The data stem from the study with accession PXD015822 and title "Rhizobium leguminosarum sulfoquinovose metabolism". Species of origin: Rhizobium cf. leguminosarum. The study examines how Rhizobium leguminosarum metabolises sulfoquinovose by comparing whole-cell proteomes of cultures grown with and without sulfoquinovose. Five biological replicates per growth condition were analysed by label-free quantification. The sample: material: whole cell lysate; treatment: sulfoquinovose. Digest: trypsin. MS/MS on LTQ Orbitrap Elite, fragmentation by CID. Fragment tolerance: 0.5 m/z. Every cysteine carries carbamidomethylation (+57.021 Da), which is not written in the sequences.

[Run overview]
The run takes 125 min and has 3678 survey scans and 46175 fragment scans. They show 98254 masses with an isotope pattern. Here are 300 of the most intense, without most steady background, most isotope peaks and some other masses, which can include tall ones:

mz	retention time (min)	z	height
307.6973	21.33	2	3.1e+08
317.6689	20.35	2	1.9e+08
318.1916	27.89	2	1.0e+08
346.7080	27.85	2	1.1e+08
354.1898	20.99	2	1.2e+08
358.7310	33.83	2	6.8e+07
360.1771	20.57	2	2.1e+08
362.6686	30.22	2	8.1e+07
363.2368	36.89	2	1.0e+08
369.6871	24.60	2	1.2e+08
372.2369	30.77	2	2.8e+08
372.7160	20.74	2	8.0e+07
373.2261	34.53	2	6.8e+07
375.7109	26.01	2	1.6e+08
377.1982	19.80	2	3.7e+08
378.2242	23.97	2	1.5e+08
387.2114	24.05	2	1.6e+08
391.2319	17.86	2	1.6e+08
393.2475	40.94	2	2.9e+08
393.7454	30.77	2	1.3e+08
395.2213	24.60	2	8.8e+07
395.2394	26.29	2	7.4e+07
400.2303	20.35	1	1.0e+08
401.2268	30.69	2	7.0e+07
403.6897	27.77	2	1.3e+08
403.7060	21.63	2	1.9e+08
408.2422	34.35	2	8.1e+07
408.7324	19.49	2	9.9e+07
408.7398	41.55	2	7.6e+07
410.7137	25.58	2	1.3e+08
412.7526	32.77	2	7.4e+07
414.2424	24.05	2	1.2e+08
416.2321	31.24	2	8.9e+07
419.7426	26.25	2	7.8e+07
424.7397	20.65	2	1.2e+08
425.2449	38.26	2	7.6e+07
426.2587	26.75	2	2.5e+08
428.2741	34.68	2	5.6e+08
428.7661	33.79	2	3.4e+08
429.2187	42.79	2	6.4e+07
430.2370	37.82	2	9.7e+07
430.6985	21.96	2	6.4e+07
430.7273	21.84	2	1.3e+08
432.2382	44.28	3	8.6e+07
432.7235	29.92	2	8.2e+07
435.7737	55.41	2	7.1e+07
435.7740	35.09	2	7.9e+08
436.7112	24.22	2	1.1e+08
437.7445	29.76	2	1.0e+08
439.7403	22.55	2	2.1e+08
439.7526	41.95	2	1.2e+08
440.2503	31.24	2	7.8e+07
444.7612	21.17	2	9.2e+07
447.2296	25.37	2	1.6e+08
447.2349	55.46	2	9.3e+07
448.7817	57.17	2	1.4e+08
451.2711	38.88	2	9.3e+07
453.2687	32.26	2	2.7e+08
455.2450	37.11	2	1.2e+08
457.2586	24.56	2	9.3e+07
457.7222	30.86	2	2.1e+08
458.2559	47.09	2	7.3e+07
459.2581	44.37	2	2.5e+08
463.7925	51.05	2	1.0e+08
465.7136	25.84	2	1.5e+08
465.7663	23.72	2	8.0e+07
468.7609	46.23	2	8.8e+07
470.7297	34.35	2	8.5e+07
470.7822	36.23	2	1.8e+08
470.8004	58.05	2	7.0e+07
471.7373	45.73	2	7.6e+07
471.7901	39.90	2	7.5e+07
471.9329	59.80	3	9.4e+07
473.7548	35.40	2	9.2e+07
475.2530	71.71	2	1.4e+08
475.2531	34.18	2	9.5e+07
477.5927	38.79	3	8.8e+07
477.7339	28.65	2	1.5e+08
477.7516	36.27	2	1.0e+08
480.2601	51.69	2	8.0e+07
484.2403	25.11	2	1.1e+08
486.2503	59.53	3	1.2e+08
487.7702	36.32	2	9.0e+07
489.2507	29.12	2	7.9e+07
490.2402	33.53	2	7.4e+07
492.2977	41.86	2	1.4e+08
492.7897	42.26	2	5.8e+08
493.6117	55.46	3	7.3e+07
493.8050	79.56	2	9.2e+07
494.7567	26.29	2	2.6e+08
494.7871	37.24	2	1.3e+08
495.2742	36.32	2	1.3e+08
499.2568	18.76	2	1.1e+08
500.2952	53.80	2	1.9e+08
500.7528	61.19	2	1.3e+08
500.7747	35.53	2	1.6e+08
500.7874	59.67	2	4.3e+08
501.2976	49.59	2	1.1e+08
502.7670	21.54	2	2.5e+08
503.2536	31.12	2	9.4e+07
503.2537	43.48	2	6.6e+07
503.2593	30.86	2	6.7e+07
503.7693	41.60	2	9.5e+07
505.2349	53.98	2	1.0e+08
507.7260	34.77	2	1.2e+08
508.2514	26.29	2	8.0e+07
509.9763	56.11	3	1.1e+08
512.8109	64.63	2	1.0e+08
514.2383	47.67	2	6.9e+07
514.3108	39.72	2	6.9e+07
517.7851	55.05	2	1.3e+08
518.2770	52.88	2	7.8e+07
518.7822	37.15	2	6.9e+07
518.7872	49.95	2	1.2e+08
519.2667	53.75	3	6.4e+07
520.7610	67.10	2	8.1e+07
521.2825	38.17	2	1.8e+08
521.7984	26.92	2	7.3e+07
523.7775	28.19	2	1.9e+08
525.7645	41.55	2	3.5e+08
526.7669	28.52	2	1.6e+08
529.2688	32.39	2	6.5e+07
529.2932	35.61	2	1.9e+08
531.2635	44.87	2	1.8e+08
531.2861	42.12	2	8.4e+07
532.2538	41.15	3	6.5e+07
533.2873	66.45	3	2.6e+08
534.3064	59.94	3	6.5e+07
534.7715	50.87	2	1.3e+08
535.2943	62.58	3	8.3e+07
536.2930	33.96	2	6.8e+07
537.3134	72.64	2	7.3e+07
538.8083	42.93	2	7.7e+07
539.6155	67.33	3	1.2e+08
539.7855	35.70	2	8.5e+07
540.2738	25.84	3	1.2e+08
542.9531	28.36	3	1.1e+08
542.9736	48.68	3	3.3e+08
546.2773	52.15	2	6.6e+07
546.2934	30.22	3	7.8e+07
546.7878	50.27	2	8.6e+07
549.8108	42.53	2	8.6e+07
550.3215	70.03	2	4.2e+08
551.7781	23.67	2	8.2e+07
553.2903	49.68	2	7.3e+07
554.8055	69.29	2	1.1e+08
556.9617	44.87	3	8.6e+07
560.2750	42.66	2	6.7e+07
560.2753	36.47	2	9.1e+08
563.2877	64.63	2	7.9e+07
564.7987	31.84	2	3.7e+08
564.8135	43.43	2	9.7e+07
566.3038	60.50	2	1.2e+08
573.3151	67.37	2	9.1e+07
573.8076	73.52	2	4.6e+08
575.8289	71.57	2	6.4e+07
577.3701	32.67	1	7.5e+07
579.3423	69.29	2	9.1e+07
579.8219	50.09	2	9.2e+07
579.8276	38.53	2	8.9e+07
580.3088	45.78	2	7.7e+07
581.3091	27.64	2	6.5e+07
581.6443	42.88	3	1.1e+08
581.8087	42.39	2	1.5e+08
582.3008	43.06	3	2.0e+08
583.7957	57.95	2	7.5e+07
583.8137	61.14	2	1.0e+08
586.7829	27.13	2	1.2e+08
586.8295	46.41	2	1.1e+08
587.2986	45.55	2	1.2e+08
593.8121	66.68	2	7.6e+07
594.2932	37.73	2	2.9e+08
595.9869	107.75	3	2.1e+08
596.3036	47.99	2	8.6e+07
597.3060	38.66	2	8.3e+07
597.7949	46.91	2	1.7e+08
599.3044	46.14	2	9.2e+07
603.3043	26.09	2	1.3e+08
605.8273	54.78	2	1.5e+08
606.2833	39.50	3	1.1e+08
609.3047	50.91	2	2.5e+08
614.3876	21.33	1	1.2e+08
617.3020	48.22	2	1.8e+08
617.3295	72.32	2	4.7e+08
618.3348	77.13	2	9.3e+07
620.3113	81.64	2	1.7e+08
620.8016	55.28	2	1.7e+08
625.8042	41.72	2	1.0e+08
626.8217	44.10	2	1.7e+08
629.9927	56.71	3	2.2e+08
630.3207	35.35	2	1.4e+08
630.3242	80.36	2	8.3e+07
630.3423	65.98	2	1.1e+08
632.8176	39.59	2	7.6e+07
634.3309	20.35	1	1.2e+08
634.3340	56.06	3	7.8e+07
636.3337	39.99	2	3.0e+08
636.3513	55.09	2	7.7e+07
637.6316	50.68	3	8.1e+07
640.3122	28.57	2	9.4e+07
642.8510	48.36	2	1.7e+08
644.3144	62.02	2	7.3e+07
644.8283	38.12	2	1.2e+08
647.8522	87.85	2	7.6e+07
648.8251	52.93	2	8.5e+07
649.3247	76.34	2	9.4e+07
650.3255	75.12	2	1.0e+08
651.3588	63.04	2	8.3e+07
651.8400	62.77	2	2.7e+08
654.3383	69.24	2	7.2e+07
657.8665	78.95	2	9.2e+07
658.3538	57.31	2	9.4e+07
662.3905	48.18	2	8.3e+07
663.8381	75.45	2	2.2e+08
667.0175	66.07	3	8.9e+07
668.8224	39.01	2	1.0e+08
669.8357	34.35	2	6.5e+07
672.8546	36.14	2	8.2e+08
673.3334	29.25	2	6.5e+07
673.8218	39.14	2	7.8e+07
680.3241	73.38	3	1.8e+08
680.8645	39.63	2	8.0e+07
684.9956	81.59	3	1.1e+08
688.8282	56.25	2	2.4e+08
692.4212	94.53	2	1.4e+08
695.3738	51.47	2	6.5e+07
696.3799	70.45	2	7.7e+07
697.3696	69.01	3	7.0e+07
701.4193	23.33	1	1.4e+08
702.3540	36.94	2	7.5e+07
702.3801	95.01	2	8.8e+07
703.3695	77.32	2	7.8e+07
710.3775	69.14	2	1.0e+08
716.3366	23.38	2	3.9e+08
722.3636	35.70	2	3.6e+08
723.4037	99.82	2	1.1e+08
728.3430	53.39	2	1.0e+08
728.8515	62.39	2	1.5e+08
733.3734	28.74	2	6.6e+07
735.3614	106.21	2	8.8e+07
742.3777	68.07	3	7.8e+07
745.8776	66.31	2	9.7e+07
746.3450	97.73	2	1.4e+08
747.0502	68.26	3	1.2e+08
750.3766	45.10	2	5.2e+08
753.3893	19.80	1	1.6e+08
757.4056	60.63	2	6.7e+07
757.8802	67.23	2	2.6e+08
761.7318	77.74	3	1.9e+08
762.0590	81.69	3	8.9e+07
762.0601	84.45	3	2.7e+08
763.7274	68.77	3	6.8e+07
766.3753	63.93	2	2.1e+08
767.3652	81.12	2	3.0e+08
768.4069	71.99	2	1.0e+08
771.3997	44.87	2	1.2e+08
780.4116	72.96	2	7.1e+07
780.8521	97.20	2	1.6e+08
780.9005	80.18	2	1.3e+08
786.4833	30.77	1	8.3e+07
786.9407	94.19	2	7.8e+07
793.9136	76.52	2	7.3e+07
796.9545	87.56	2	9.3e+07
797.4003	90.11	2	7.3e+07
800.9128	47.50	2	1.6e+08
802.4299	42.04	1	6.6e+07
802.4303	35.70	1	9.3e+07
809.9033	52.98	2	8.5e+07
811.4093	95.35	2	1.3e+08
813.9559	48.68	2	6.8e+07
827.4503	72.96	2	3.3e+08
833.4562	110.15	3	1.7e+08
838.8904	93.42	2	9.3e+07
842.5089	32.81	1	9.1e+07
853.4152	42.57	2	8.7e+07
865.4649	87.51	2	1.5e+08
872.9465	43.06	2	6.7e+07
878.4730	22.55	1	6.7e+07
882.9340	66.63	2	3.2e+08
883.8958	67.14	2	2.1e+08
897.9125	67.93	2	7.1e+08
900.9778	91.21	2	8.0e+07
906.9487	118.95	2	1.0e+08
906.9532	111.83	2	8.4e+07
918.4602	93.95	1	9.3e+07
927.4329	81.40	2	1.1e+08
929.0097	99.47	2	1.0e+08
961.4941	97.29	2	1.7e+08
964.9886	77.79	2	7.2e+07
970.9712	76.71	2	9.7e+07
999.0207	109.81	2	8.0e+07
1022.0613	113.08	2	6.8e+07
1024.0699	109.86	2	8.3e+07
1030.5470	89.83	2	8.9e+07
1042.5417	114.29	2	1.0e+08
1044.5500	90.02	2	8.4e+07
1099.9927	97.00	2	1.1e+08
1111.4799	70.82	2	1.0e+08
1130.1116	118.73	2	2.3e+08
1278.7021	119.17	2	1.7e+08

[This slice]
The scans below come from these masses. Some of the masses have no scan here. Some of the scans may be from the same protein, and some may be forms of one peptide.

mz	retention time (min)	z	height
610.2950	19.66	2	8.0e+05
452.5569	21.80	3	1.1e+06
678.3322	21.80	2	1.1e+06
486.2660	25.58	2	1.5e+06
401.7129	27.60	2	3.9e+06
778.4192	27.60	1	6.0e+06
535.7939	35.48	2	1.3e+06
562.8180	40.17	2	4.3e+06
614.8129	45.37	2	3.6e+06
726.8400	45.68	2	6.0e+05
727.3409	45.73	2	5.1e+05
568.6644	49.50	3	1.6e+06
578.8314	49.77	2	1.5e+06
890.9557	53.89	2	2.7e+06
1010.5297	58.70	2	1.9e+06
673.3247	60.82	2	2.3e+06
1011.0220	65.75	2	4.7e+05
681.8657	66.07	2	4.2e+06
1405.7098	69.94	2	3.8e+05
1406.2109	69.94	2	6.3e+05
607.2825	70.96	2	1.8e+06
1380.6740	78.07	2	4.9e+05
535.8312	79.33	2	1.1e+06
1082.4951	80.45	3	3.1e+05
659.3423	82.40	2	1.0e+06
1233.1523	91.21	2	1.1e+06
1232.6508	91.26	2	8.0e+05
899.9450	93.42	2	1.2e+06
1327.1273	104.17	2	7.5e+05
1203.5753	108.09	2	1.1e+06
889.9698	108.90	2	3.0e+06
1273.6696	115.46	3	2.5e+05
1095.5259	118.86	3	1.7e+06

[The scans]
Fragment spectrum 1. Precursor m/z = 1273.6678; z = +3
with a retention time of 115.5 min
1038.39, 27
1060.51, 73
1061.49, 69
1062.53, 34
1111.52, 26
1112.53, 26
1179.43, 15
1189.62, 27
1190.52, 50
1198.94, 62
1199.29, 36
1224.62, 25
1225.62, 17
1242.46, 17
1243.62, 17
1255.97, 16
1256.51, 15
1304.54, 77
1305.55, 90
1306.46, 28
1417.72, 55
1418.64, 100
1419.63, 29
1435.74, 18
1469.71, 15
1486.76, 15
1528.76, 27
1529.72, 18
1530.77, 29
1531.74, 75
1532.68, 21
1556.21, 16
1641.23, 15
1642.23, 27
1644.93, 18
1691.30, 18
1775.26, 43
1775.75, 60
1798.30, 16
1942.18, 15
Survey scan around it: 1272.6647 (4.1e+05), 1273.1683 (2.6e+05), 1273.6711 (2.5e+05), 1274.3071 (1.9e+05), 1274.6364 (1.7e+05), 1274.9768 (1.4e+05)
Fragment annotation: none made
Best hit: unidentified

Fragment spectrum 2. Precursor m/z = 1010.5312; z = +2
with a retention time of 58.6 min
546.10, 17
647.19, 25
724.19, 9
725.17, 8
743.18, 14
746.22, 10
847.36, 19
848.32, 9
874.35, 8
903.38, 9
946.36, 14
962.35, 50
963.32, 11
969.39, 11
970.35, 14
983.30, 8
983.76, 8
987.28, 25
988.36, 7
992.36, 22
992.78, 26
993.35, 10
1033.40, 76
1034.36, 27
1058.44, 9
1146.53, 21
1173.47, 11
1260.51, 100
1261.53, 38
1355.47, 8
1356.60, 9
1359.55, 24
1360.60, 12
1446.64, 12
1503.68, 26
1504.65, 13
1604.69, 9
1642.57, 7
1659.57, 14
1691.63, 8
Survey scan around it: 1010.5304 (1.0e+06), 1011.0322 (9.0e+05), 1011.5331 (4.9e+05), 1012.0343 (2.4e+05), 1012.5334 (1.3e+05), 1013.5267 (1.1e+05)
Fragment annotation:
- y(5) or a(6), 546.10
- y(6), 647.19
- b(8)-17, 743.18
- y(7), 746.22
- y(8), 847.36
- y(8) iso1, 848.32
- b(9), 874.35
- y(18)^2, 903.38
- y(9), 962.35
- y(9) iso1, 963.32
- b(10)-18, 969.39
- b(10)-17, 970.35
- b(10), 987.28
- b(10) iso1, 988.36
- y(10), 1033.40
- y(10) iso1, 1034.36
- b(11), 1058.44
- y(11), 1146.53
- b(12), 1173.47
- y(12), 1260.51
- y(12) iso1, 1261.53
- b(14)-18, 1355.47
- b(14)-17, 1356.60
- y(13), 1359.55
- y(13) iso1, 1360.60
- y(14), 1446.64
- y(15), 1503.68
- y(15) iso1, 1504.65
- y(16), 1604.69
- b(17)-17, 1642.57
- b(17), 1659.57
- y(17), 1691.63
Best hit: ITNSTGSVNIADTVTGQTIK
Probability: 99%
From: Flagellar hook protein FlgE (HLI17_15845, A0A7Y2W627, Rhizobium laguerreae)

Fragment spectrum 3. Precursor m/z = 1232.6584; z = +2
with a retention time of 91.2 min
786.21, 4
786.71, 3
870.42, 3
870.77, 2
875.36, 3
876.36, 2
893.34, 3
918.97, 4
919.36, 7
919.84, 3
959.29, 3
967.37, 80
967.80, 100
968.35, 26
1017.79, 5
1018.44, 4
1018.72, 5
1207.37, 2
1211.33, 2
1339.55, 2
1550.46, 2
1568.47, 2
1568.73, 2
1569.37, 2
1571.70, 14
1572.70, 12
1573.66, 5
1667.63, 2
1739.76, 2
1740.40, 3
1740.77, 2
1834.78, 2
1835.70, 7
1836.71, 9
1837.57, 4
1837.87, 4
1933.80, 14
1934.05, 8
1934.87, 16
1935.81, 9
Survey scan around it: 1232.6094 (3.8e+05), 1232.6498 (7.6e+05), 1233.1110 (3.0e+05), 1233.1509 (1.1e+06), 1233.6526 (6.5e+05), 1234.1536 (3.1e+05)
Fragment annotation:
- y(14)^2, 786.21
- y(16)^2, 870.42
- b(10)-18, 875.36
- b(10), 893.34
- y(17)^2, 918.97
- y(7), 919.36
- y(18)^2, 967.80
- y(10), 1207.37
- y(14), 1571.70
- y(14) iso1, 1572.70
- y(16), 1739.76
- y(17), 1836.71
- y(17) iso1, 1837.57
- y(18), 1933.80
Best hit: TSVAATPPPAPPAVNSSWQVAIFR
Probability: 90%
From: Flagellar hook protein FlgE (HLI17_15845, A0A7Y2W627, Rhizobium laguerreae)

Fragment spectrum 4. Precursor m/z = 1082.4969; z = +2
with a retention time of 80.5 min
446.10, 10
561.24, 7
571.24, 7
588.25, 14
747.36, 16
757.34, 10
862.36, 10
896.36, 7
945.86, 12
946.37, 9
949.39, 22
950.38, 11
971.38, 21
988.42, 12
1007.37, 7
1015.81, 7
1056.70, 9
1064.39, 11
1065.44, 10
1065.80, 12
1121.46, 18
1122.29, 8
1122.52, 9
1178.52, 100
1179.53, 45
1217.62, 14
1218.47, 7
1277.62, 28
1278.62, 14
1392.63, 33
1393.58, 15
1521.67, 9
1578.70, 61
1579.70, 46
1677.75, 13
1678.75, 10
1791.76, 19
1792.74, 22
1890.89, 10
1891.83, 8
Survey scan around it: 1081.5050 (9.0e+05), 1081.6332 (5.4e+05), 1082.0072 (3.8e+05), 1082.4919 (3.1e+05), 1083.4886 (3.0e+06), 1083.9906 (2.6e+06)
Fragment annotation: none made
Best hit: unassigned

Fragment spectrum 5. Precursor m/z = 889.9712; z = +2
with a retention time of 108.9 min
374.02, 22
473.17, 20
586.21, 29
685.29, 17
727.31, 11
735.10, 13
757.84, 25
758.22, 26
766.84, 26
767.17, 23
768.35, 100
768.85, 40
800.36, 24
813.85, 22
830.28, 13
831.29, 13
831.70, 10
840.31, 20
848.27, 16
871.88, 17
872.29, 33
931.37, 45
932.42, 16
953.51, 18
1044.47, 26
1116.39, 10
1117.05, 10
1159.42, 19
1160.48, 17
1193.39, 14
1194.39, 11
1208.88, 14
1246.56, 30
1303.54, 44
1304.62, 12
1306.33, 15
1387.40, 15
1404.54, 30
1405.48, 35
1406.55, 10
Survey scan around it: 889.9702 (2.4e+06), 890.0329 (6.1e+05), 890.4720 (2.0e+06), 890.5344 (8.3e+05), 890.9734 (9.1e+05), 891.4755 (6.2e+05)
Fragment annotation:
- y(3), 374.02
- y(4), 473.17
- y(5), 586.21
- y(6), 685.29
- b(7), 735.10
- y(14)-18^2, 757.84
- y(14)^2, 766.84
- y(7), 800.36
- b(8)-18, 830.28
- y(15)^2, 840.31
- b(8), 848.27
- y(8), 931.37
- y(8) iso1, 932.42
- y(9), 1044.47
- y(10), 1159.42
- y(10) iso1, 1160.48
- b(11), 1193.39
- b(11) iso1, 1194.39
- y(11), 1246.56
- y(12), 1303.54
- y(12) iso1, 1304.62
- y(13), 1404.54
- b(13), 1405.48
- b(13) iso1, 1406.55
Best hit: VFQTGSDIMDVLVNLK
Probability: 99%
From: Flagellar hook protein FlgE (HLI17_15845, A0A7Y2W627, Rhizobium laguerreae)

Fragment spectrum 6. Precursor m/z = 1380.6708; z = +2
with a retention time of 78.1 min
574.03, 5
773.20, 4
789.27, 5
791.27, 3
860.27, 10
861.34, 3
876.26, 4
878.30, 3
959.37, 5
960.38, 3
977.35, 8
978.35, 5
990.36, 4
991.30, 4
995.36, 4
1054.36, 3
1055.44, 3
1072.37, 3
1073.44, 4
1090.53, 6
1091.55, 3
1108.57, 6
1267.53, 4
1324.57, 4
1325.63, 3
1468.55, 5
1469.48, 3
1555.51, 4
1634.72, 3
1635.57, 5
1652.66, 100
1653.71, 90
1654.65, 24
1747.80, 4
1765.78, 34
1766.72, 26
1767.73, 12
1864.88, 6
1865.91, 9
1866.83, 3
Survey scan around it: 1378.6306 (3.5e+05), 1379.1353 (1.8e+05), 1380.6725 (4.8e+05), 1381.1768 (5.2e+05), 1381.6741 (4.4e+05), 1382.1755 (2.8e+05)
Fragment annotation:
- y(8), 789.27
- y(9), 876.26
- b(9)-18, 878.30
- b(10)-18, 977.35
- y(10), 990.36
- b(10), 995.36
- b(11)-18, 1090.53
- b(11)-18 iso1, 1091.55
- b(11), 1108.57
- y(12), 1267.53
- y(13), 1324.57
- y(13) iso1, 1325.63
- y(15), 1468.55
- y(15) iso1, 1469.48
- y(16), 1555.51
- y(17)-18, 1634.72
- y(17)-17, 1635.57
- y(17), 1652.66
- y(17) iso1, 1653.71
- y(18)-18, 1747.80
- y(18), 1765.78
- y(18) iso1, 1766.72
- y(19), 1864.88
Best hit: SVSTSFSSLVLPSSGGNYNSGGVQSSVR
Probability: 90%
From: Flagellar hook protein FlgE (HLI17_15845, A0A7Y2W627, Rhizobium laguerreae)

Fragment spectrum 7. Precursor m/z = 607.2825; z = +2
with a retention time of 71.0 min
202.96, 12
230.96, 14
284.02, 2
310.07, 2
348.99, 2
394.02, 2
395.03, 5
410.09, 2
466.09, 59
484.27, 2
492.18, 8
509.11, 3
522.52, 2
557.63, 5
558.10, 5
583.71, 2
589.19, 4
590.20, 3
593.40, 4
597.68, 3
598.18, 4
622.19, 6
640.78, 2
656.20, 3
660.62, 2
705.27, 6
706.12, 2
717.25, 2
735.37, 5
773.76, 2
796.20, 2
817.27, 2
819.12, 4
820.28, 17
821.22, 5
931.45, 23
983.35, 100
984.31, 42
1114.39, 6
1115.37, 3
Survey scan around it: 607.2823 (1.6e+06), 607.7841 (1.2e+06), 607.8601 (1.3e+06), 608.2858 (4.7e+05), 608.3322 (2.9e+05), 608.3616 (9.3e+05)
Fragment annotation:
- a(2), 202.96
- b(2), 230.96
- b(3), 394.02
- y(3), 395.03
- b(4), 509.11
- y(8)^2, 557.63
- y(4), 558.10
- p-18^2, 598.18
- b(5), 656.20
- y(5), 705.27
- y(5) iso1, 706.12
- b(6), 819.12
- y(6), 820.28
- y(6) iso1, 821.22
- y(7), 983.35
- y(7) iso1, 984.31
- y(8), 1114.39
- y(8) iso1, 1115.37
Best hit: VMYDFYFTK
Probability: 99%
From: Flagellar hook protein FlgE (HLI17_15845, A0A7Y2W627, Rhizobium laguerreae)

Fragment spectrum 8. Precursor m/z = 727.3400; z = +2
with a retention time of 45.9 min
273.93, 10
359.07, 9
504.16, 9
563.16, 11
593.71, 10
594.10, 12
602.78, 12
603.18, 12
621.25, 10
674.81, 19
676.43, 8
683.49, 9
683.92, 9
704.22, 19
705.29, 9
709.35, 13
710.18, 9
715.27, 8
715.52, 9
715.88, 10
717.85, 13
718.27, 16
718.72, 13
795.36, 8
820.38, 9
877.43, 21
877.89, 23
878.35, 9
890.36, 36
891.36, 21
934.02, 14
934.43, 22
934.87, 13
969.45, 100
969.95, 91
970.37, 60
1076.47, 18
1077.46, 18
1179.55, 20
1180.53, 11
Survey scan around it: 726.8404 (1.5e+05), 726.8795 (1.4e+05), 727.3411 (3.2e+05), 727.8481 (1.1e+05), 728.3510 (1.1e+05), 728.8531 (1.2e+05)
Fragment annotation:
- b(3)-18, 359.07
- y(4), 504.16
- b(4), 563.16
- y(10)^2, 602.78
- b(5)-17, 603.18
- y(6), 704.22
- y(6) iso1, 705.29
- p-18^2, 717.85
- b(7), 820.38
- y(8), 890.36
- y(8) iso1, 891.36
- y(9), 1076.47
- b(10), 1179.55
- b(10) iso1, 1180.53
Best hit: FTQWGEAETEVR as its M+1 isotope
Probability: 99%
From: Adenine deaminase (ade, A0A7X0DV15, Rhizobium leguminosarum)

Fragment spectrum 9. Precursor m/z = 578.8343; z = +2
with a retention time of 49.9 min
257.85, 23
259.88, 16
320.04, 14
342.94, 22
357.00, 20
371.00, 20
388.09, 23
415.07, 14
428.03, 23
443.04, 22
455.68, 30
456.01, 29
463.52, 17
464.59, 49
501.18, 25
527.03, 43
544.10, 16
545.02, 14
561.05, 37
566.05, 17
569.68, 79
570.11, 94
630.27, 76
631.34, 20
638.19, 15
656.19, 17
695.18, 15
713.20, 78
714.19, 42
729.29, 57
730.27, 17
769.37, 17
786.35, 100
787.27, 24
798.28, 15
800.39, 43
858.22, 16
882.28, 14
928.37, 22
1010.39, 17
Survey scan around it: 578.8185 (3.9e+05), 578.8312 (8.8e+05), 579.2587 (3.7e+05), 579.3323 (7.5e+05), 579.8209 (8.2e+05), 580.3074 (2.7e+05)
Fragment annotation:
- b(3), 357.00
- y(3)-17, 371.00
- y(3), 388.09
- b(4), 428.03
- y(8)^2, 464.59
- y(4), 501.18
- b(5), 527.03
- p-18^2, 570.11
- y(5), 630.27
- y(5) iso1, 631.34
- b(6)-18, 638.19
- b(6), 656.19
- y(6), 729.29
- y(6) iso1, 730.27
- b(7), 769.37
- y(7), 800.39
- b(8), 882.28
- y(8), 928.37
- b(9), 1010.39
Best hit: IDQAVELLQK
Probability: 99%
From: DUF218 domain-containing protein (DLJ82_2583, A0A2Z4YHX6, Rhizobium leguminosarum)

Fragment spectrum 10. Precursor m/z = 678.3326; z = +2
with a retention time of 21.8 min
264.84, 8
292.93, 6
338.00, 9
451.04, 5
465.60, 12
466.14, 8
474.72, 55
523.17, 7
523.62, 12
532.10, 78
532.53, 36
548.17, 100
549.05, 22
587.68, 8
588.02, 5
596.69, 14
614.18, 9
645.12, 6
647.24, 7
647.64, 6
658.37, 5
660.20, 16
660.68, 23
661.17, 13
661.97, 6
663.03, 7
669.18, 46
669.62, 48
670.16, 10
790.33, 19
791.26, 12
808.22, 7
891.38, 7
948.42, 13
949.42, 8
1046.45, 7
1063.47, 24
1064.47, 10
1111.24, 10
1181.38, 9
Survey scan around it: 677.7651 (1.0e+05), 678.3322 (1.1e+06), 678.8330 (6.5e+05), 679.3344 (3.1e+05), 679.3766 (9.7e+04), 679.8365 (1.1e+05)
Fragment annotation:
- b(2), 292.93
- y(2), 338.00
- y(3), 451.04
- y(8)^2, 474.72
- y(9)-18^2, 523.17
- y(9)^2, 532.10
- y(4), 548.17
- y(4) iso1, 549.05
- y(10)-18^2, 587.68
- y(10)^2, 596.69
- y(5)-18, 658.37
- b(6)-17, 663.03
- p-18^2, 669.62
- y(6), 790.33
- b(7), 808.22
- y(7), 891.38
- y(8), 948.42
- y(8) iso1, 949.42
- y(9)-17, 1046.45
- y(9), 1063.47
- y(9) iso1, 1064.47
- b(10), 1181.38
Best hit: YEDGTNKPLYR
Probability: 99%
From: Flagellar hook protein FlgE (HLI17_15845, A0A7Y2W627, Rhizobium laguerreae)

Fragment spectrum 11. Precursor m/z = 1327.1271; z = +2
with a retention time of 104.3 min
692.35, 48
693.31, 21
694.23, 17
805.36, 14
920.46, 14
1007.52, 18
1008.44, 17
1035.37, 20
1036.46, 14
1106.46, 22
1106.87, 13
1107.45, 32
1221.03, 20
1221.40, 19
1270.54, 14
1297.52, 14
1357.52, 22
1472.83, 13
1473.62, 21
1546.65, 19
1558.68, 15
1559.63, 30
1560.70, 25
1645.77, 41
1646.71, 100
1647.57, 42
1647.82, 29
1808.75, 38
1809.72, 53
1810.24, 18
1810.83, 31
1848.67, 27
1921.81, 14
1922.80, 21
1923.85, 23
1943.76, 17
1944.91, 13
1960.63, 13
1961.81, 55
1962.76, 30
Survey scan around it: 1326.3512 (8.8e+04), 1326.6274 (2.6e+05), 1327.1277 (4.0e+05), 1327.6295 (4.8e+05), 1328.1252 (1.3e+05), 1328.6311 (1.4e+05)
Fragment annotation: none made
Best hit: not identified

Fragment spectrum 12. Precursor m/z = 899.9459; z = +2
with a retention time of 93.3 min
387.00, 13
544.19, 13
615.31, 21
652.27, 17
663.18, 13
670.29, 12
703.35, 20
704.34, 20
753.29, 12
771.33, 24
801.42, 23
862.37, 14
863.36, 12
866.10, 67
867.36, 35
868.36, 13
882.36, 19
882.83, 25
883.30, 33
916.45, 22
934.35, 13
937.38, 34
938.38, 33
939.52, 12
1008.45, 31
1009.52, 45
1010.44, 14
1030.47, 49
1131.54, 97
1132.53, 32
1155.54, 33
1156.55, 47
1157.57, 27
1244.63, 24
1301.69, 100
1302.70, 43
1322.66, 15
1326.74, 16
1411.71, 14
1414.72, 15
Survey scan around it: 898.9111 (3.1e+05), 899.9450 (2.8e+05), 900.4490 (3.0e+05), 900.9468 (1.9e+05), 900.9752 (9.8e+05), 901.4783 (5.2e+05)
Fragment annotation:
- y(6), 703.35
- b(9), 862.37
- y(8), 937.38
- y(9), 1008.45
- y(10), 1155.54
Best hit: GVSDDGLFAAYSQVLEK
Probability: 90%
From: Dihydrodipicolinate synthase family protein (A4A59_16025, A0A154IJM3, Rhizobium leguminosarum)

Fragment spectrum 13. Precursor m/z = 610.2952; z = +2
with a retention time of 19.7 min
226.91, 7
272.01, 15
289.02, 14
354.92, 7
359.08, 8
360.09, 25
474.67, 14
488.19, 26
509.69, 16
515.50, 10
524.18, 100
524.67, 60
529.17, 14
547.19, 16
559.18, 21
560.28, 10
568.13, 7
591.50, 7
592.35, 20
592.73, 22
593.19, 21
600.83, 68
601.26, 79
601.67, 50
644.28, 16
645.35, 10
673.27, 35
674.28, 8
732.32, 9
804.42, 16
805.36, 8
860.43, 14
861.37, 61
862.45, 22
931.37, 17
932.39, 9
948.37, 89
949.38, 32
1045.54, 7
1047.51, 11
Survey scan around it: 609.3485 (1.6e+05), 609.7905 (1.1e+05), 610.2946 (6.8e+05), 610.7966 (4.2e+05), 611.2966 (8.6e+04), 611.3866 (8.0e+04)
Fragment annotation:
- b(3), 272.01
- y(2), 289.02
- b(4), 359.08
- y(3), 360.09
- y(9)^2, 474.67
- y(4), 488.19
- y(10)^2, 524.18
- b(6)-18, 529.17
- b(6), 547.19
- y(5), 559.18
- y(5) iso1, 560.28
- p-18^2, 601.26
- b(7)-17, 644.28
- y(6), 673.27
- y(6) iso1, 674.28
- b(8), 732.32
- y(7), 804.42
- y(7) iso1, 805.36
- b(9), 860.43
- y(8), 861.37
- y(8) iso1, 862.45
- b(10), 931.37
- b(10) iso1, 932.39
- y(9), 948.37
- y(9) iso1, 949.38
- b(11), 1045.54
- y(10), 1047.51
Best hit: TAVSGMNAQANR
Probability: 99%
From: Flagellar hook protein FlgE (HLI17_15845, A0A7Y2W627, Rhizobium laguerreae)

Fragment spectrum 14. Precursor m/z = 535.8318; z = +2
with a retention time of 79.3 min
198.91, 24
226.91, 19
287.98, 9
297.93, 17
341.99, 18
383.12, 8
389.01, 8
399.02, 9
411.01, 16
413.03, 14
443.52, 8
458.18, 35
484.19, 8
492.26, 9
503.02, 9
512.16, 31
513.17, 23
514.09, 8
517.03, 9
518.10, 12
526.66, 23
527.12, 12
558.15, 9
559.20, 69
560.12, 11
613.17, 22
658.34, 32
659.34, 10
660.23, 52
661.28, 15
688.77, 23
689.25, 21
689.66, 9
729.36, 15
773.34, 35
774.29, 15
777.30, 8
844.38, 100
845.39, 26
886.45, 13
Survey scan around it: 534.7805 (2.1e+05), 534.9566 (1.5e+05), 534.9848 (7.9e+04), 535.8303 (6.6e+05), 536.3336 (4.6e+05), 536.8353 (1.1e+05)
Fragment annotation:
- b(2), 226.91
- y(2), 287.98
- b(3), 341.99
- y(3)-18, 383.12
- b(4), 413.03
- y(4), 458.18
- a(5), 484.19
- b(5), 512.16
- p-18^2, 526.66
- y(5), 559.20
- y(5) iso1, 560.12
- b(6), 613.17
- y(6), 658.34
- y(6) iso1, 659.34
- y(7), 729.36
- y(8), 844.38
- y(8) iso1, 845.39
Best hit: LLDAVTGLIR
Probability: 99%
From: Adenine deaminase (ade, A0A7X0DV15, Rhizobium leguminosarum)

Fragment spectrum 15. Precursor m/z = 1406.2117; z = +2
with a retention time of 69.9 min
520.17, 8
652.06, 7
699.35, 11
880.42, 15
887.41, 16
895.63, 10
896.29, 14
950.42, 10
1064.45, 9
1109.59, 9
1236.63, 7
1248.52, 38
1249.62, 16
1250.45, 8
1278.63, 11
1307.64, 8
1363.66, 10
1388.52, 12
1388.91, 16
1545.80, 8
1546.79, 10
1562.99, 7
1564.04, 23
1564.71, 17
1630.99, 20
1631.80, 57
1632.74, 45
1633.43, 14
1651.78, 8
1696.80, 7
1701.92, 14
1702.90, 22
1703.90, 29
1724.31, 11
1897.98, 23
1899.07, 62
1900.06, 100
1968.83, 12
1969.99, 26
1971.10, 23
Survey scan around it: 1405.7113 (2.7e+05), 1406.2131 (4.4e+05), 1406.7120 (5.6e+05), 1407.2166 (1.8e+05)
Fragment annotation:
- b(10)-17, 896.29
- y(11), 1064.45
- b(12), 1109.59
- y(13), 1248.52
- b(17)-17, 1545.80
- b(17), 1562.99
- y(17), 1630.99
- a(18), 1631.80
- y(18), 1701.92
- y(20), 1897.98
- y(21), 1968.83
Best hit: GNLDSGANIAPVAPATLPSANAATTTADTK as its M+1 isotope
Probability: 55%
Competing matches: other - 45%
From: Flagellar hook protein FlgE (HLI17_15845, A0A7Y2W627, Rhizobium laguerreae), if the peptide is right

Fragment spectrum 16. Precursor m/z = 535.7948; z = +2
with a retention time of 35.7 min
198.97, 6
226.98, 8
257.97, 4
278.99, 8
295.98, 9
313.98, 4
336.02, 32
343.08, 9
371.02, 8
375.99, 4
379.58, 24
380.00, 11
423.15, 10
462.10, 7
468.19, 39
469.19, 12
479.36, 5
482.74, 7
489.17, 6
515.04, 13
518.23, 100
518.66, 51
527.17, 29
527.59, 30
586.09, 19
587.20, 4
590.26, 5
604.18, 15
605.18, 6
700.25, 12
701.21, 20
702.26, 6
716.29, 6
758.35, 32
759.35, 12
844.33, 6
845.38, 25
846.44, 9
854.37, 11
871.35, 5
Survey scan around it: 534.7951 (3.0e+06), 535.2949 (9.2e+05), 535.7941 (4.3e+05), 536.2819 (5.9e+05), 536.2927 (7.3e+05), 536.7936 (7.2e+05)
Fragment annotation: none made
Best hit: none found

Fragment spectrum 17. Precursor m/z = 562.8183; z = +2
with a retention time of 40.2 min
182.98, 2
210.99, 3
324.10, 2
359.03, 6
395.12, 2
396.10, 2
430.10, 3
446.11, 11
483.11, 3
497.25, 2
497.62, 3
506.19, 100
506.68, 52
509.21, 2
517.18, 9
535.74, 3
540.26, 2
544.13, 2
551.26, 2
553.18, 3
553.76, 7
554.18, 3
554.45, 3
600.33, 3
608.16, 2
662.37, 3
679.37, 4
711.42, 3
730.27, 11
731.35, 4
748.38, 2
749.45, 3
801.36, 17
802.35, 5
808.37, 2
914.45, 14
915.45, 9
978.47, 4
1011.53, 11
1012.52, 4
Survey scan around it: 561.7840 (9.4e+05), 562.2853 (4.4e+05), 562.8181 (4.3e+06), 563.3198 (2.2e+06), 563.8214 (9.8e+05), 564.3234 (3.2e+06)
Fragment annotation:
- b(2), 210.99
- b(3), 324.10
- y(3), 359.03
- b(4), 395.12
- y(4), 446.11
- y(10)^2, 506.19
- b(5), 509.21
- y(5), 517.18
- p-18^2, 553.76
- b(7)-17, 662.37
- b(7), 679.37
- y(7), 730.27
- y(7) iso1, 731.35
- b(8)-18, 748.38
- b(8)-17, 749.45
- y(8), 801.36
- y(8) iso1, 802.35
- y(9), 914.45
- y(9) iso1, 915.45
- b(10), 978.47
- y(10), 1011.53
- y(10) iso1, 1012.52
Best hit: IPLANVASPDK
Probability: 99%
From: Flagellar hook protein FlgE (HLI17_15845, A0A7Y2W627, Rhizobium laguerreae)

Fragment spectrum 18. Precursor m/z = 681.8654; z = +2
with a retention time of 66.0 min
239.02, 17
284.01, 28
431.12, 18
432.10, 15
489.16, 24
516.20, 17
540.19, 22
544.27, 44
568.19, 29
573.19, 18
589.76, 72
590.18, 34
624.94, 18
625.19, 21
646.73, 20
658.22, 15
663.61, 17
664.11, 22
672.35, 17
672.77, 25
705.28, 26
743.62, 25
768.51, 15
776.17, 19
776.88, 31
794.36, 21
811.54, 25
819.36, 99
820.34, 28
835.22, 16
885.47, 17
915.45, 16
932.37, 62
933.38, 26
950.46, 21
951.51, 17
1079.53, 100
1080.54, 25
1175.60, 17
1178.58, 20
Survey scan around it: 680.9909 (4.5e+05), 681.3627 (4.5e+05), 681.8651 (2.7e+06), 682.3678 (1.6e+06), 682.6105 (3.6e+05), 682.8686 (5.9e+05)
Fragment annotation:
- b(3), 284.01
- b(4), 431.12
- y(5), 489.16
- a(5), 516.20
- y(10)^2, 540.19
- b(5), 544.27
- y(11)^2, 589.76
- b(6), 658.22
- p-18^2, 672.77
- y(7), 705.28
- y(8), 819.36
- y(8) iso1, 820.34
- y(9), 932.37
- y(9) iso1, 933.38
- y(10), 1079.53
- y(10) iso1, 1080.54
- y(11), 1178.58
Best hit: ALVFLNSEGGDLK
Probability: 99%
From: Uncharacterized protein (ELI03_07755, A0A4Q8Y1Q6, Rhizobium leguminosarum)

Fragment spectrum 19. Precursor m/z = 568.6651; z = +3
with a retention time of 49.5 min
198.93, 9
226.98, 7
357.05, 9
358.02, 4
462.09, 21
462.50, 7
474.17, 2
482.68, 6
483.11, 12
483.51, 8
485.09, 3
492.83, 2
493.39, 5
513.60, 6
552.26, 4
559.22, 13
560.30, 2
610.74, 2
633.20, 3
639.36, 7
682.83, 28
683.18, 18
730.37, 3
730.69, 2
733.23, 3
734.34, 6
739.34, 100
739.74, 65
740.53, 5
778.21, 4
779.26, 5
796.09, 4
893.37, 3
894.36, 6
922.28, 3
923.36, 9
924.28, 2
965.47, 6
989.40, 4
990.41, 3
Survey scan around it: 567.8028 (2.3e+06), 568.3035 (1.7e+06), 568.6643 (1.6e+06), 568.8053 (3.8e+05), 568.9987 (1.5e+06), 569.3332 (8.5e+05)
Fragment annotation:
- b(2), 226.98
- y(9)^2, 492.83
- y(12)^2, 639.36
- y(13)^2, 682.83
- y(14)^2, 739.34
- y(15)^2, 796.09
Best hit: LLISGVHPTTTPAQIR
Probability: 90%
From: DUF218 domain-containing protein (DLJ82_2583, A0A2Z4YHX6, Rhizobium leguminosarum)

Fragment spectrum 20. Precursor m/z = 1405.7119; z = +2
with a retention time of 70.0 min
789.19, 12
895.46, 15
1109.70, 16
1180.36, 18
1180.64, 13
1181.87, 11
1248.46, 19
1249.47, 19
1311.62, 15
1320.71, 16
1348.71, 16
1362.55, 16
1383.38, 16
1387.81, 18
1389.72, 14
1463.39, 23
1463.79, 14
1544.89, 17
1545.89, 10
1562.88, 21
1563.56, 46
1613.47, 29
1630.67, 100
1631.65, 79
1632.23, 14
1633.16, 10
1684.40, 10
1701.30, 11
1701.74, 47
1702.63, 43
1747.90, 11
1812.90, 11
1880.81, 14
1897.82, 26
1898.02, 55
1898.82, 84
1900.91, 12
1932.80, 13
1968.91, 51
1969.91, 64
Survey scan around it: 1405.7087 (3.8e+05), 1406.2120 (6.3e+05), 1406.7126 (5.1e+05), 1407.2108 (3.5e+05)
Fragment annotation:
- b(10)-18, 895.46
- b(13), 1180.36
- y(13), 1248.46
- b(15), 1348.71
- b(17), 1562.88
- y(17), 1630.67
- y(17) iso1, 1631.65
- y(18), 1701.74
- y(18) iso1, 1702.63
- y(20)-17, 1880.81
- y(20), 1898.02
- y(21), 1968.91
- y(21) iso1, 1969.91
Best hit: GNLDSGANIAPVAPATLPSANAATTTADTK
Probability: 60%
Competing matches: other - 40%
From: Flagellar hook protein FlgE (HLI17_15845, A0A7Y2W627, Rhizobium laguerreae), if the peptide is right

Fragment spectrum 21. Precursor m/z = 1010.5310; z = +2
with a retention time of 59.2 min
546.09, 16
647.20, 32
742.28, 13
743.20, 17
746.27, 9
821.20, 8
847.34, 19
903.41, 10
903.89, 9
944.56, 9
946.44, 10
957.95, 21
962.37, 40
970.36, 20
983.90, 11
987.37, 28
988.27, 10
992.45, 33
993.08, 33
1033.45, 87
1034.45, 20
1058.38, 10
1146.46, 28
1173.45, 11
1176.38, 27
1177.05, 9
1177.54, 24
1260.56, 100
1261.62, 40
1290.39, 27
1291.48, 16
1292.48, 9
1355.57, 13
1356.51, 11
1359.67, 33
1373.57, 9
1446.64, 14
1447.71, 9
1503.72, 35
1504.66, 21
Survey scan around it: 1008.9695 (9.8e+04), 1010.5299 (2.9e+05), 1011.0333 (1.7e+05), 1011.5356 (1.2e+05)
Same precursor as scan 2. The peaks in common include scan 2's y(9), y(10), y(11), y(12), y(13), y(14), y(15) and y(18)^2.
Fragment annotation:
- y(5) or a(6), 546.09
- y(6), 647.20
- b(8)-18, 742.28
- b(8)-17, 743.20
- y(7), 746.27
- y(8), 847.34
- y(18)^2, 903.41
- y(9), 962.37
- b(10)-17, 970.36
- b(10), 987.37
- b(10) iso1, 988.27
- y(10), 1033.45
- y(10) iso1, 1034.45
- b(11), 1058.38
- y(11), 1146.46
- b(12), 1173.45
- y(12), 1260.56
- y(12) iso1, 1261.62
- b(14)-18, 1355.57
- y(13), 1359.67
- b(14), 1373.57
- y(14), 1446.64
- y(14) iso1, 1447.71
- y(15), 1503.72
- y(15) iso1, 1504.66
Best hit: ITNSTGSVNIADTVTGQTIK
Probability: 99%
From: Flagellar hook protein FlgE (HLI17_15845, A0A7Y2W627, Rhizobium laguerreae)

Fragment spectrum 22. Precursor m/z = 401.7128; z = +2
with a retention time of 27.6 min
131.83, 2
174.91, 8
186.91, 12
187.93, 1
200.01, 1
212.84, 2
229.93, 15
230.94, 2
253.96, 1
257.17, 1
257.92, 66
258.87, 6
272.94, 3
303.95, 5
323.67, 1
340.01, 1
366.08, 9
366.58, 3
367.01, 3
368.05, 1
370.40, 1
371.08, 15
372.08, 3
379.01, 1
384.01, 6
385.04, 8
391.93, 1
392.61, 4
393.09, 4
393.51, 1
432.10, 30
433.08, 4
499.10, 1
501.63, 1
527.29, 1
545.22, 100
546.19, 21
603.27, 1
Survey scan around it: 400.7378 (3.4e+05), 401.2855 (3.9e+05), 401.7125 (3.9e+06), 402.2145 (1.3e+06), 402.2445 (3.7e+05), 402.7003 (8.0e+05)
Fragment annotation: none made
Best hit: none found

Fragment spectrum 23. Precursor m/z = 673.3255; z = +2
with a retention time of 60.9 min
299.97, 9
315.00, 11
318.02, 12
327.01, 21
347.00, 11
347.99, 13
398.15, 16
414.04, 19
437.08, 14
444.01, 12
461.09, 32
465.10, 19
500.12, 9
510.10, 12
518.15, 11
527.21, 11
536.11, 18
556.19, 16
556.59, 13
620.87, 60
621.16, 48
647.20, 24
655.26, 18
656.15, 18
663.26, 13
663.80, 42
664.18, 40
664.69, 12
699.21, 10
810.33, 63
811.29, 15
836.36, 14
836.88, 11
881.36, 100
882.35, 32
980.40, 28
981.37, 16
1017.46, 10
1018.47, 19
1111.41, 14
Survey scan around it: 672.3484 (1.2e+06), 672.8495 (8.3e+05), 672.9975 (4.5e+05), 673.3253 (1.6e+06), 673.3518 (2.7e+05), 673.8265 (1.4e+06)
Fragment annotation:
- y(3)-18, 299.97
- y(3), 318.02
- b(3)-18, 347.99
- y(4)-17, 414.04
- a(4), 437.08
- b(4), 465.10
- b(5)-18, 518.15
- b(5), 536.11
- y(10)^2, 556.19
- y(6), 647.20
- p-18^2, 664.18
- b(6), 699.21
- y(7), 810.33
- y(7) iso1, 811.29
- y(8), 881.36
- y(8) iso1, 882.35
- y(9), 980.40
- y(9) iso1, 981.37
- y(10), 1111.41
Best hit: FSMVAYDTLGNK
Probability: 99%
From: Flagellar hook protein FlgE (HLI17_15845, A0A7Y2W627, Rhizobium laguerreae)

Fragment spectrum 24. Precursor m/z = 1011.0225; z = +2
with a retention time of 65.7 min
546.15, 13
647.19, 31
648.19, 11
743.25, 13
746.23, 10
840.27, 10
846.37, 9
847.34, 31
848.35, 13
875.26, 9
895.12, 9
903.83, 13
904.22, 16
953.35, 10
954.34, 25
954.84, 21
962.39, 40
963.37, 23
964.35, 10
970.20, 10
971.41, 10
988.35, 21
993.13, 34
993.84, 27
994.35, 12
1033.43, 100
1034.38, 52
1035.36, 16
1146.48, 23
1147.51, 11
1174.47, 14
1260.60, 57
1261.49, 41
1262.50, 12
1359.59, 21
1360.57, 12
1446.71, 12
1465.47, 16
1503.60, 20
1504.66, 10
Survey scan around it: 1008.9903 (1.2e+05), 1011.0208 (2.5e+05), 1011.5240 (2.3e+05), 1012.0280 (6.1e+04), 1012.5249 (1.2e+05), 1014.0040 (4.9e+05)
Compared with scan 2, this peptide measures about 0.98 Da heavier. The peaks in common include scan 2's y(9), y(10), y(11), y(12), y(13), y(14), y(15) and y(18)^2.
Fragment annotation:
- y(5), 546.15
- y(6), 647.19
- y(6) iso1, 648.19
- b(8)-18, 743.25
- y(7), 746.23
- y(17)^2, 846.37
- y(8), 847.34
- y(8) iso1, 848.35
- b(9), 875.26
- y(18)^2, 903.83
- y(19)^2, 954.34
- y(9), 962.39
- y(9) iso1, 963.37
- b(10), 988.35
- y(10), 1033.43
- y(10) iso1, 1034.38
- y(11), 1146.48
- y(11) iso1, 1147.51
- b(12), 1174.47
- y(12), 1260.60
- y(12) iso1, 1261.49
- y(13), 1359.59
- y(13) iso1, 1360.57
- y(14), 1446.71
- y(15), 1503.60
- y(15) iso1, 1504.66
Best hit: ITN[Deamidated]STGSVNIADTVTGQTIK
Probability: 95%
From: Flagellar hook protein FlgE (HLI17_15845, A0A7Y2W627, Rhizobium laguerreae)

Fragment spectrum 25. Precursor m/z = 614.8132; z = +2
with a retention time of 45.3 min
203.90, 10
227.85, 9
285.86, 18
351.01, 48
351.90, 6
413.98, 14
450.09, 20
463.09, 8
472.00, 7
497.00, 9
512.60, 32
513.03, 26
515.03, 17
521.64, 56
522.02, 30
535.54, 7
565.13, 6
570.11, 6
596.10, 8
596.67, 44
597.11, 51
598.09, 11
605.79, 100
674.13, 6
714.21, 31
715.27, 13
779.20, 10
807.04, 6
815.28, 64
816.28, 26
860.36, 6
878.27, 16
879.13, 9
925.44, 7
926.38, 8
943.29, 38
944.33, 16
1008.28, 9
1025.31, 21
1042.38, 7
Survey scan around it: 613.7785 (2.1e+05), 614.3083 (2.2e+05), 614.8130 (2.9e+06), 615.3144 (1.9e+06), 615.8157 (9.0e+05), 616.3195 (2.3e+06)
Fragment annotation:
- y(2), 203.90
- b(3), 285.86
- y(3), 351.01
- y(3) iso1, 351.90
- b(4), 413.98
- y(4), 450.09
- y(8)-18^2, 463.09
- y(8)^2, 472.00
- b(5)-18, 497.00
- y(9)-18^2, 512.60
- b(5), 515.03
- y(9)^2, 521.64
- y(10)-18^2, 570.11
- y(5)-17, 596.10
- p-18^2, 605.79
- y(6), 714.21
- y(6) iso1, 715.27
- b(7), 779.20
- y(7), 815.28
- y(7) iso1, 816.28
- b(8)-18, 860.36
- b(8), 878.27
- b(8) iso1, 879.13
- y(8)-18, 925.44
- y(8)-17, 926.38
- y(8), 943.29
- y(8) iso1, 944.33
- b(9)-17, 1008.28
- b(9), 1025.31
- y(9), 1042.38
Best hit: ADVQTTYVFGK
Probability: 99%
From: Uncharacterized protein (ELI03_07755, A0A4Q8Y1Q6, Rhizobium leguminosarum)

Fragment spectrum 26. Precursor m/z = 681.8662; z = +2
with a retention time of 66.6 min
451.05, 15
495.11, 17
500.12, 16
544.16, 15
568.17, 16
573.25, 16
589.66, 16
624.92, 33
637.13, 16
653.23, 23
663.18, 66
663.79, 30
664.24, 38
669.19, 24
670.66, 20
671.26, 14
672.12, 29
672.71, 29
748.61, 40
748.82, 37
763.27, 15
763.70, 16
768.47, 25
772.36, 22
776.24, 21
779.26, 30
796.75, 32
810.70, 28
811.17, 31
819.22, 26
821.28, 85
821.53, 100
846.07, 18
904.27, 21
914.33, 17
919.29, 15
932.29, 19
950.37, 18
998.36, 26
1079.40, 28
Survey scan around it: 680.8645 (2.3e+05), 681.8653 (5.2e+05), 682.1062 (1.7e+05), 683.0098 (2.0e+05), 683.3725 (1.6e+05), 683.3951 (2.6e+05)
The same precursor as scan 18. Recurring here: that scan's b(5), y(8), y(9), y(10) and y(11)^2.
Fragment annotation:
- b(5), 544.16
- y(11)^2, 589.66
- p-18^2, 672.71
- y(8), 819.22
- b(9)-17 or y(9)-18, 914.33
- y(9), 932.29
- y(10), 1079.40
Best hit: ALVFLNSEGGDLK
Probability: 90%
From: Uncharacterized protein (ELI03_07755, A0A4Q8Y1Q6, Rhizobium leguminosarum)

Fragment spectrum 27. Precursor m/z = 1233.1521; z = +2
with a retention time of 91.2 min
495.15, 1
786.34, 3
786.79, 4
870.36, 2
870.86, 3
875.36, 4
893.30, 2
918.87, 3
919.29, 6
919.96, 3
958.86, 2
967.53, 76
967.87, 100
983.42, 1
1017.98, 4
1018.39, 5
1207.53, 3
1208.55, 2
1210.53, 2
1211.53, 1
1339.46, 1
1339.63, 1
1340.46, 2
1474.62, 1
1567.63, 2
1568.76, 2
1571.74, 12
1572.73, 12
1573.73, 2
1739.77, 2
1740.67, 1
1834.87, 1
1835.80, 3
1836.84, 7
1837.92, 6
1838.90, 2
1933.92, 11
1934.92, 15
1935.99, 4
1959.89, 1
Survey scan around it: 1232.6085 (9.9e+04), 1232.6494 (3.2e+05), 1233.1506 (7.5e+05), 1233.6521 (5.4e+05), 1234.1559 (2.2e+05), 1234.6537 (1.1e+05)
Fragment annotation:
- y(14)^2, 786.79
- y(16)^2, 870.86
- b(10)-18, 875.36
- b(10), 893.30
- y(17)^2, 918.87
- y(18)^2, 967.87
- y(19)^2, 1018.39
- y(10), 1207.53
- y(10) iso1, 1208.55
- y(14), 1571.74
- y(14) iso1, 1572.73
- y(16), 1739.77
- y(16) iso1, 1740.67
- y(17), 1836.84
- y(17) iso1, 1837.92
- y(18), 1933.92
- y(18) iso1, 1934.92
Best hit: TSVAATPPPAPPAVNSSWQVAIFR as its M+1 isotope
Probability: 90%
From: Flagellar hook protein FlgE (HLI17_15845, A0A7Y2W627, Rhizobium laguerreae)

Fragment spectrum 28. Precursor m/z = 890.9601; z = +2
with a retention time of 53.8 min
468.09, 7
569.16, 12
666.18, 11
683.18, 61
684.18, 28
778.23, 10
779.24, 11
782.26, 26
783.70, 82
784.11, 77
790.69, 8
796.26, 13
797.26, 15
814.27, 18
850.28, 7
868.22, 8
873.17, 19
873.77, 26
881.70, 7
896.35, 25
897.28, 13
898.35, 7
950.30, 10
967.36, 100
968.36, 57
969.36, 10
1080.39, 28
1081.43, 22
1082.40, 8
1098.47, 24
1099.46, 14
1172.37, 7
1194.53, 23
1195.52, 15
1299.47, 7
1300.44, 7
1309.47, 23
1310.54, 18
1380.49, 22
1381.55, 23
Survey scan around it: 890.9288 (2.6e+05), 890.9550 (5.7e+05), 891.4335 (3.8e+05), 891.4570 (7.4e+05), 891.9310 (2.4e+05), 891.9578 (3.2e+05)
Fragment annotation:
- y(4), 468.09
- y(5) or b(6)-18, 569.16
- y(6)-17, 666.18
- y(6), 683.18
- y(7), 782.26
- y(15)^2, 790.69
- b(8)-18, 796.26
- b(8)-17, 797.26
- b(8), 814.27
- b(9)-17, 868.22
- p-18^2, 881.70
- y(8), 896.35
- y(8) iso1, 897.28
- y(9)-17, 950.30
- y(9), 967.36
- y(9) iso1, 968.36
- y(10), 1080.39
- b(11), 1098.47
- b(11) iso1, 1099.46
- y(11), 1194.53
- y(11) iso1, 1195.52
- y(12), 1309.47
- y(12) iso1, 1310.54
- y(13), 1380.49
- y(13) iso1, 1381.55
Best hit: LSTVADNIANVNTTGYK
Probability: 99%
From: Flagellar hook protein FlgE (HLI17_15845, A0A7Y2W627, Rhizobium laguerreae)

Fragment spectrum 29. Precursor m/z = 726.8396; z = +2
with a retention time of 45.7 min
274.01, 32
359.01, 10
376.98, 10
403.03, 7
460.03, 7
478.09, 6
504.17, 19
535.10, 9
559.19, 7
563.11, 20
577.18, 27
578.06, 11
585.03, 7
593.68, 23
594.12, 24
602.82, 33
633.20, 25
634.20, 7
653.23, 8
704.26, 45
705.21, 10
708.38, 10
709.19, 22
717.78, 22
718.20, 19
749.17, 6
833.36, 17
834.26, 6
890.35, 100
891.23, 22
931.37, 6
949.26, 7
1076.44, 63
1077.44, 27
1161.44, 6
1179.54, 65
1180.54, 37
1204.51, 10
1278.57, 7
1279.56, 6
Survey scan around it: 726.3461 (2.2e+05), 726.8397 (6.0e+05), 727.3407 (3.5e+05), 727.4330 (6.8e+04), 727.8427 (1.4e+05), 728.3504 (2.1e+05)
Fragment annotation:
- y(2), 274.01
- b(3)-18, 359.01
- b(3), 376.98
- y(3), 403.03
- y(4), 504.17
- a(4), 535.10
- b(4), 563.11
- y(10)-18^2, 593.68
- y(10)^2, 602.82
- y(5), 633.20
- y(5) iso1, 634.20
- y(11)^2, 653.23
- y(6), 704.26
- y(6) iso1, 705.21
- p-18^2, 717.78
- b(6), 749.17
- y(7), 833.36
- y(7) iso1, 834.26
- y(8), 890.35
- y(8) iso1, 891.23
- b(8)-18, 931.37
- b(8), 949.26
- y(9), 1076.44
- y(9) iso1, 1077.44
- b(10)-18, 1161.44
- b(10), 1179.54
- b(10) iso1, 1180.54
- y(10), 1204.51
- b(11), 1278.57
- b(11) iso1, 1279.56
Best hit: FTQWGEAETEVR
Probability: 99%
From: Adenine deaminase (ade, A0A7X0DV15, Rhizobium leguminosarum)

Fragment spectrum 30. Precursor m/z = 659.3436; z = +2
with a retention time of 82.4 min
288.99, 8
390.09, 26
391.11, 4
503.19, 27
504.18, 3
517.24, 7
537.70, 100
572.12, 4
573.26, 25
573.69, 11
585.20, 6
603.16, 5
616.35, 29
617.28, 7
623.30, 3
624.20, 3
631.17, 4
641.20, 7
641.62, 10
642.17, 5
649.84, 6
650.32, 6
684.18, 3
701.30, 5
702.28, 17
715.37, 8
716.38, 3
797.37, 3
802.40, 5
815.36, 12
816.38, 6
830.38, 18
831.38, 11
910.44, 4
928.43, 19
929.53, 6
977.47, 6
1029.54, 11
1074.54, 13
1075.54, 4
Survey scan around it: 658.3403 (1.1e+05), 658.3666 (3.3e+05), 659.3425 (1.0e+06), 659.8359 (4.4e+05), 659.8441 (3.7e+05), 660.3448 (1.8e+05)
Fragment annotation:
- y(3), 288.99
- y(4), 390.09
- y(4) iso1, 391.11
- y(5), 503.19
- y(5) iso1, 504.18
- y(10)^2, 537.70
- y(11)^2, 573.26
- b(6)-18, 585.20
- b(6), 603.16
- y(6), 616.35
- y(6) iso1, 617.28
- p-18^2, 650.32
- b(7)-18, 684.18
- b(7), 702.28
- y(7), 715.37
- y(7) iso1, 716.38
- b(8)-18, 797.37
- b(8), 815.36
- b(8) iso1, 816.38
- y(8), 830.38
- y(8) iso1, 831.38
- b(9)-18, 910.44
- b(9), 928.43
- b(9) iso1, 929.53
- y(9), 977.47
- b(10), 1029.54
- y(10), 1074.54
- y(10) iso1, 1075.54
Best hit: GDAPFDVLITGGR
Probability: 99%
From: Adenine deaminase (ade, A0A7X0DV15, Rhizobium leguminosarum)

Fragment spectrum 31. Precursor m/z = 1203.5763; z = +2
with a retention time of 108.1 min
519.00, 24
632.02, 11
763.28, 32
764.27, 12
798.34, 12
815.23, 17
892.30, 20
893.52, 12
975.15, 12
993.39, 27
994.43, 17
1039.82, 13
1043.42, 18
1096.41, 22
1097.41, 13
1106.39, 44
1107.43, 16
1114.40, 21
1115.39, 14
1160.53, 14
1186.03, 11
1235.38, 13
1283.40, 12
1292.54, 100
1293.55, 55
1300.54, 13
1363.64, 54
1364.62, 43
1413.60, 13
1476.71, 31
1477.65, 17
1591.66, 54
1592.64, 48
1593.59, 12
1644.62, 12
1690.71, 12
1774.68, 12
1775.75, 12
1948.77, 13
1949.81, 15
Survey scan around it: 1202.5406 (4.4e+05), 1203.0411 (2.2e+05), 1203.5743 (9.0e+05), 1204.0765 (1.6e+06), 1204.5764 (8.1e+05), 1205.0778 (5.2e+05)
Fragment annotation:
- y(6), 763.28
- y(6) iso1, 764.27
- b(9)-17, 798.34
- b(9), 815.23
- y(7), 892.30
- y(18)^2, 975.15
- y(8), 993.39
- y(8) iso1, 994.43
- b(11), 1043.42
- b(12)-18, 1096.41
- y(9), 1106.39
- y(9) iso1, 1107.43
- b(12), 1114.40
- b(12) iso1, 1115.39
- y(22)^2, 1160.53
- y(10), 1235.38
- b(14)-17, 1283.40
- y(11), 1292.54
- y(11) iso1, 1293.55
- b(14), 1300.54
- y(12), 1363.64
- y(12) iso1, 1364.62
- b(15), 1413.60
- y(13), 1476.71
- y(13) iso1, 1477.65
- y(14), 1591.66
- y(14) iso1, 1592.64
- y(15), 1690.71
- b(18), 1774.68
- b(18) iso1, 1775.75
- y(18), 1948.77
- y(18) iso1, 1949.81
Best hit: SGALEGSNVDLAGELTEMIESQR
Probability: 99%
From: Flagellar hook protein FlgE (HLI17_15845, A0A7Y2W627, Rhizobium laguerreae)

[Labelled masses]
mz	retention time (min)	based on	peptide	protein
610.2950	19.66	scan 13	TAVSGMNAQANR	Flagellar hook protein FlgE (A0A7Y2W627)
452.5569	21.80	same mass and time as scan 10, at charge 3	YEDGTNKPLYR	Flagellar hook protein FlgE (A0A7Y2W627)
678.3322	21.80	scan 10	YEDGTNKPLYR	Flagellar hook protein FlgE (A0A7Y2W627)
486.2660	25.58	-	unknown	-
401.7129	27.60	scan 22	unknown	-
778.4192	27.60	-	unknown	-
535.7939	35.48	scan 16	unknown	-
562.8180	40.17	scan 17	IPLANVASPDK	Flagellar hook protein FlgE (A0A7Y2W627)
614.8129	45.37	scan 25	ADVQTTYVFGK	Uncharacterized protein (A0A4Q8Y1Q6)
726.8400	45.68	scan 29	FTQWGEAETEVR	ade
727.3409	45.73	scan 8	FTQWGEAETEVR as its M+1 isotope	ade
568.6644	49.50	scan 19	LLISGVHPTTTPAQIR	DUF218 domain-containing protein (A0A2Z4YHX6)
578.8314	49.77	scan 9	IDQAVELLQK	DUF218 domain-containing protein (A0A2Z4YHX6)
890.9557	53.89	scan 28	LSTVADNIANVNTTGYK	Flagellar hook protein FlgE (A0A7Y2W627)
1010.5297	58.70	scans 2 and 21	ITNSTGSVNIADTVTGQTIK	Flagellar hook protein FlgE (A0A7Y2W627)
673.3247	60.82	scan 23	FSMVAYDTLGNK	Flagellar hook protein FlgE (A0A7Y2W627)
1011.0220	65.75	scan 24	ITN[Deamidated]STGSVNIADTVTGQTIK	Flagellar hook protein FlgE (A0A7Y2W627)
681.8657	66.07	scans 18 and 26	ALVFLNSEGGDLK	Uncharacterized protein (A0A4Q8Y1Q6)
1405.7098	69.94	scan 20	GNLDSGANIAPVAPATLPSANAATTTADTK (uncertain)	Flagellar hook protein FlgE (A0A7Y2W627), if the peptide is right
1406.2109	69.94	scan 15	GNLDSGANIAPVAPATLPSANAATTTADTK as its M+1 isotope (uncertain)	Flagellar hook protein FlgE (A0A7Y2W627), if the peptide is right
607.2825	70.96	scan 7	VMYDFYFTK	Flagellar hook protein FlgE (A0A7Y2W627)
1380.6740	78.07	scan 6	SVSTSFSSLVLPSSGGNYNSGGVQSSVR	Flagellar hook protein FlgE (A0A7Y2W627)
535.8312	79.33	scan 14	LLDAVTGLIR	ade
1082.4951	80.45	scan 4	unknown	-
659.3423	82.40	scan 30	GDAPFDVLITGGR	ade
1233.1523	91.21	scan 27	TSVAATPPPAPPAVNSSWQVAIFR as its M+1 isotope	Flagellar hook protein FlgE (A0A7Y2W627)
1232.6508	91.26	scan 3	TSVAATPPPAPPAVNSSWQVAIFR	Flagellar hook protein FlgE (A0A7Y2W627)
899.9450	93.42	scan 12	GVSDDGLFAAYSQVLEK	Dihydrodipicolinate synthase family protein (A0A154IJM3)
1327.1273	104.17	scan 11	unknown	-
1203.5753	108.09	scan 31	SGALEGSNVDLAGELTEMIESQR	Flagellar hook protein FlgE (A0A7Y2W627)
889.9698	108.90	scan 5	VFQTGSDIMDVLVNLK	Flagellar hook protein FlgE (A0A7Y2W627)
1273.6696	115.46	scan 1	unknown	-
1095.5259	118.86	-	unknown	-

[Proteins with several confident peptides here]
- Scans 2, 3, 5, 6, 7, 10, 13, 17, 21, 23, 24, 27, 28 and 31: 11 peptides of Flagellar hook protein FlgE (HLI17_15845, A0A7Y2W627, Rhizobium laguerreae). These scans cover residues 9-65, 197-241, 274-293, 335-356, 389-411 and 419-434 of its 435 residues. Scans 15 and 20 may belong here too.
- Scans 8, 14, 29 and 30: 3 peptides of Adenine deaminase (ade, A0A7X0DV15, Rhizobium leguminosarum). These scans cover residues 27-49 and 418-429 of its 595 residues.
- Scans 9 and 19: 2 peptides of DUF218 domain-containing protein (DLJ82_2583, A0A2Z4YHX6, Rhizobium leguminosarum). These scans cover residues 83-92 and 98-113 of its 238 residues.
- Scans 18, 25 and 26: 2 peptides of Uncharacterized protein (ELI03_07755, A0A4Q8Y1Q6, Rhizobium leguminosarum). These scans cover residues 57-69 and 280-290 of its 302 residues.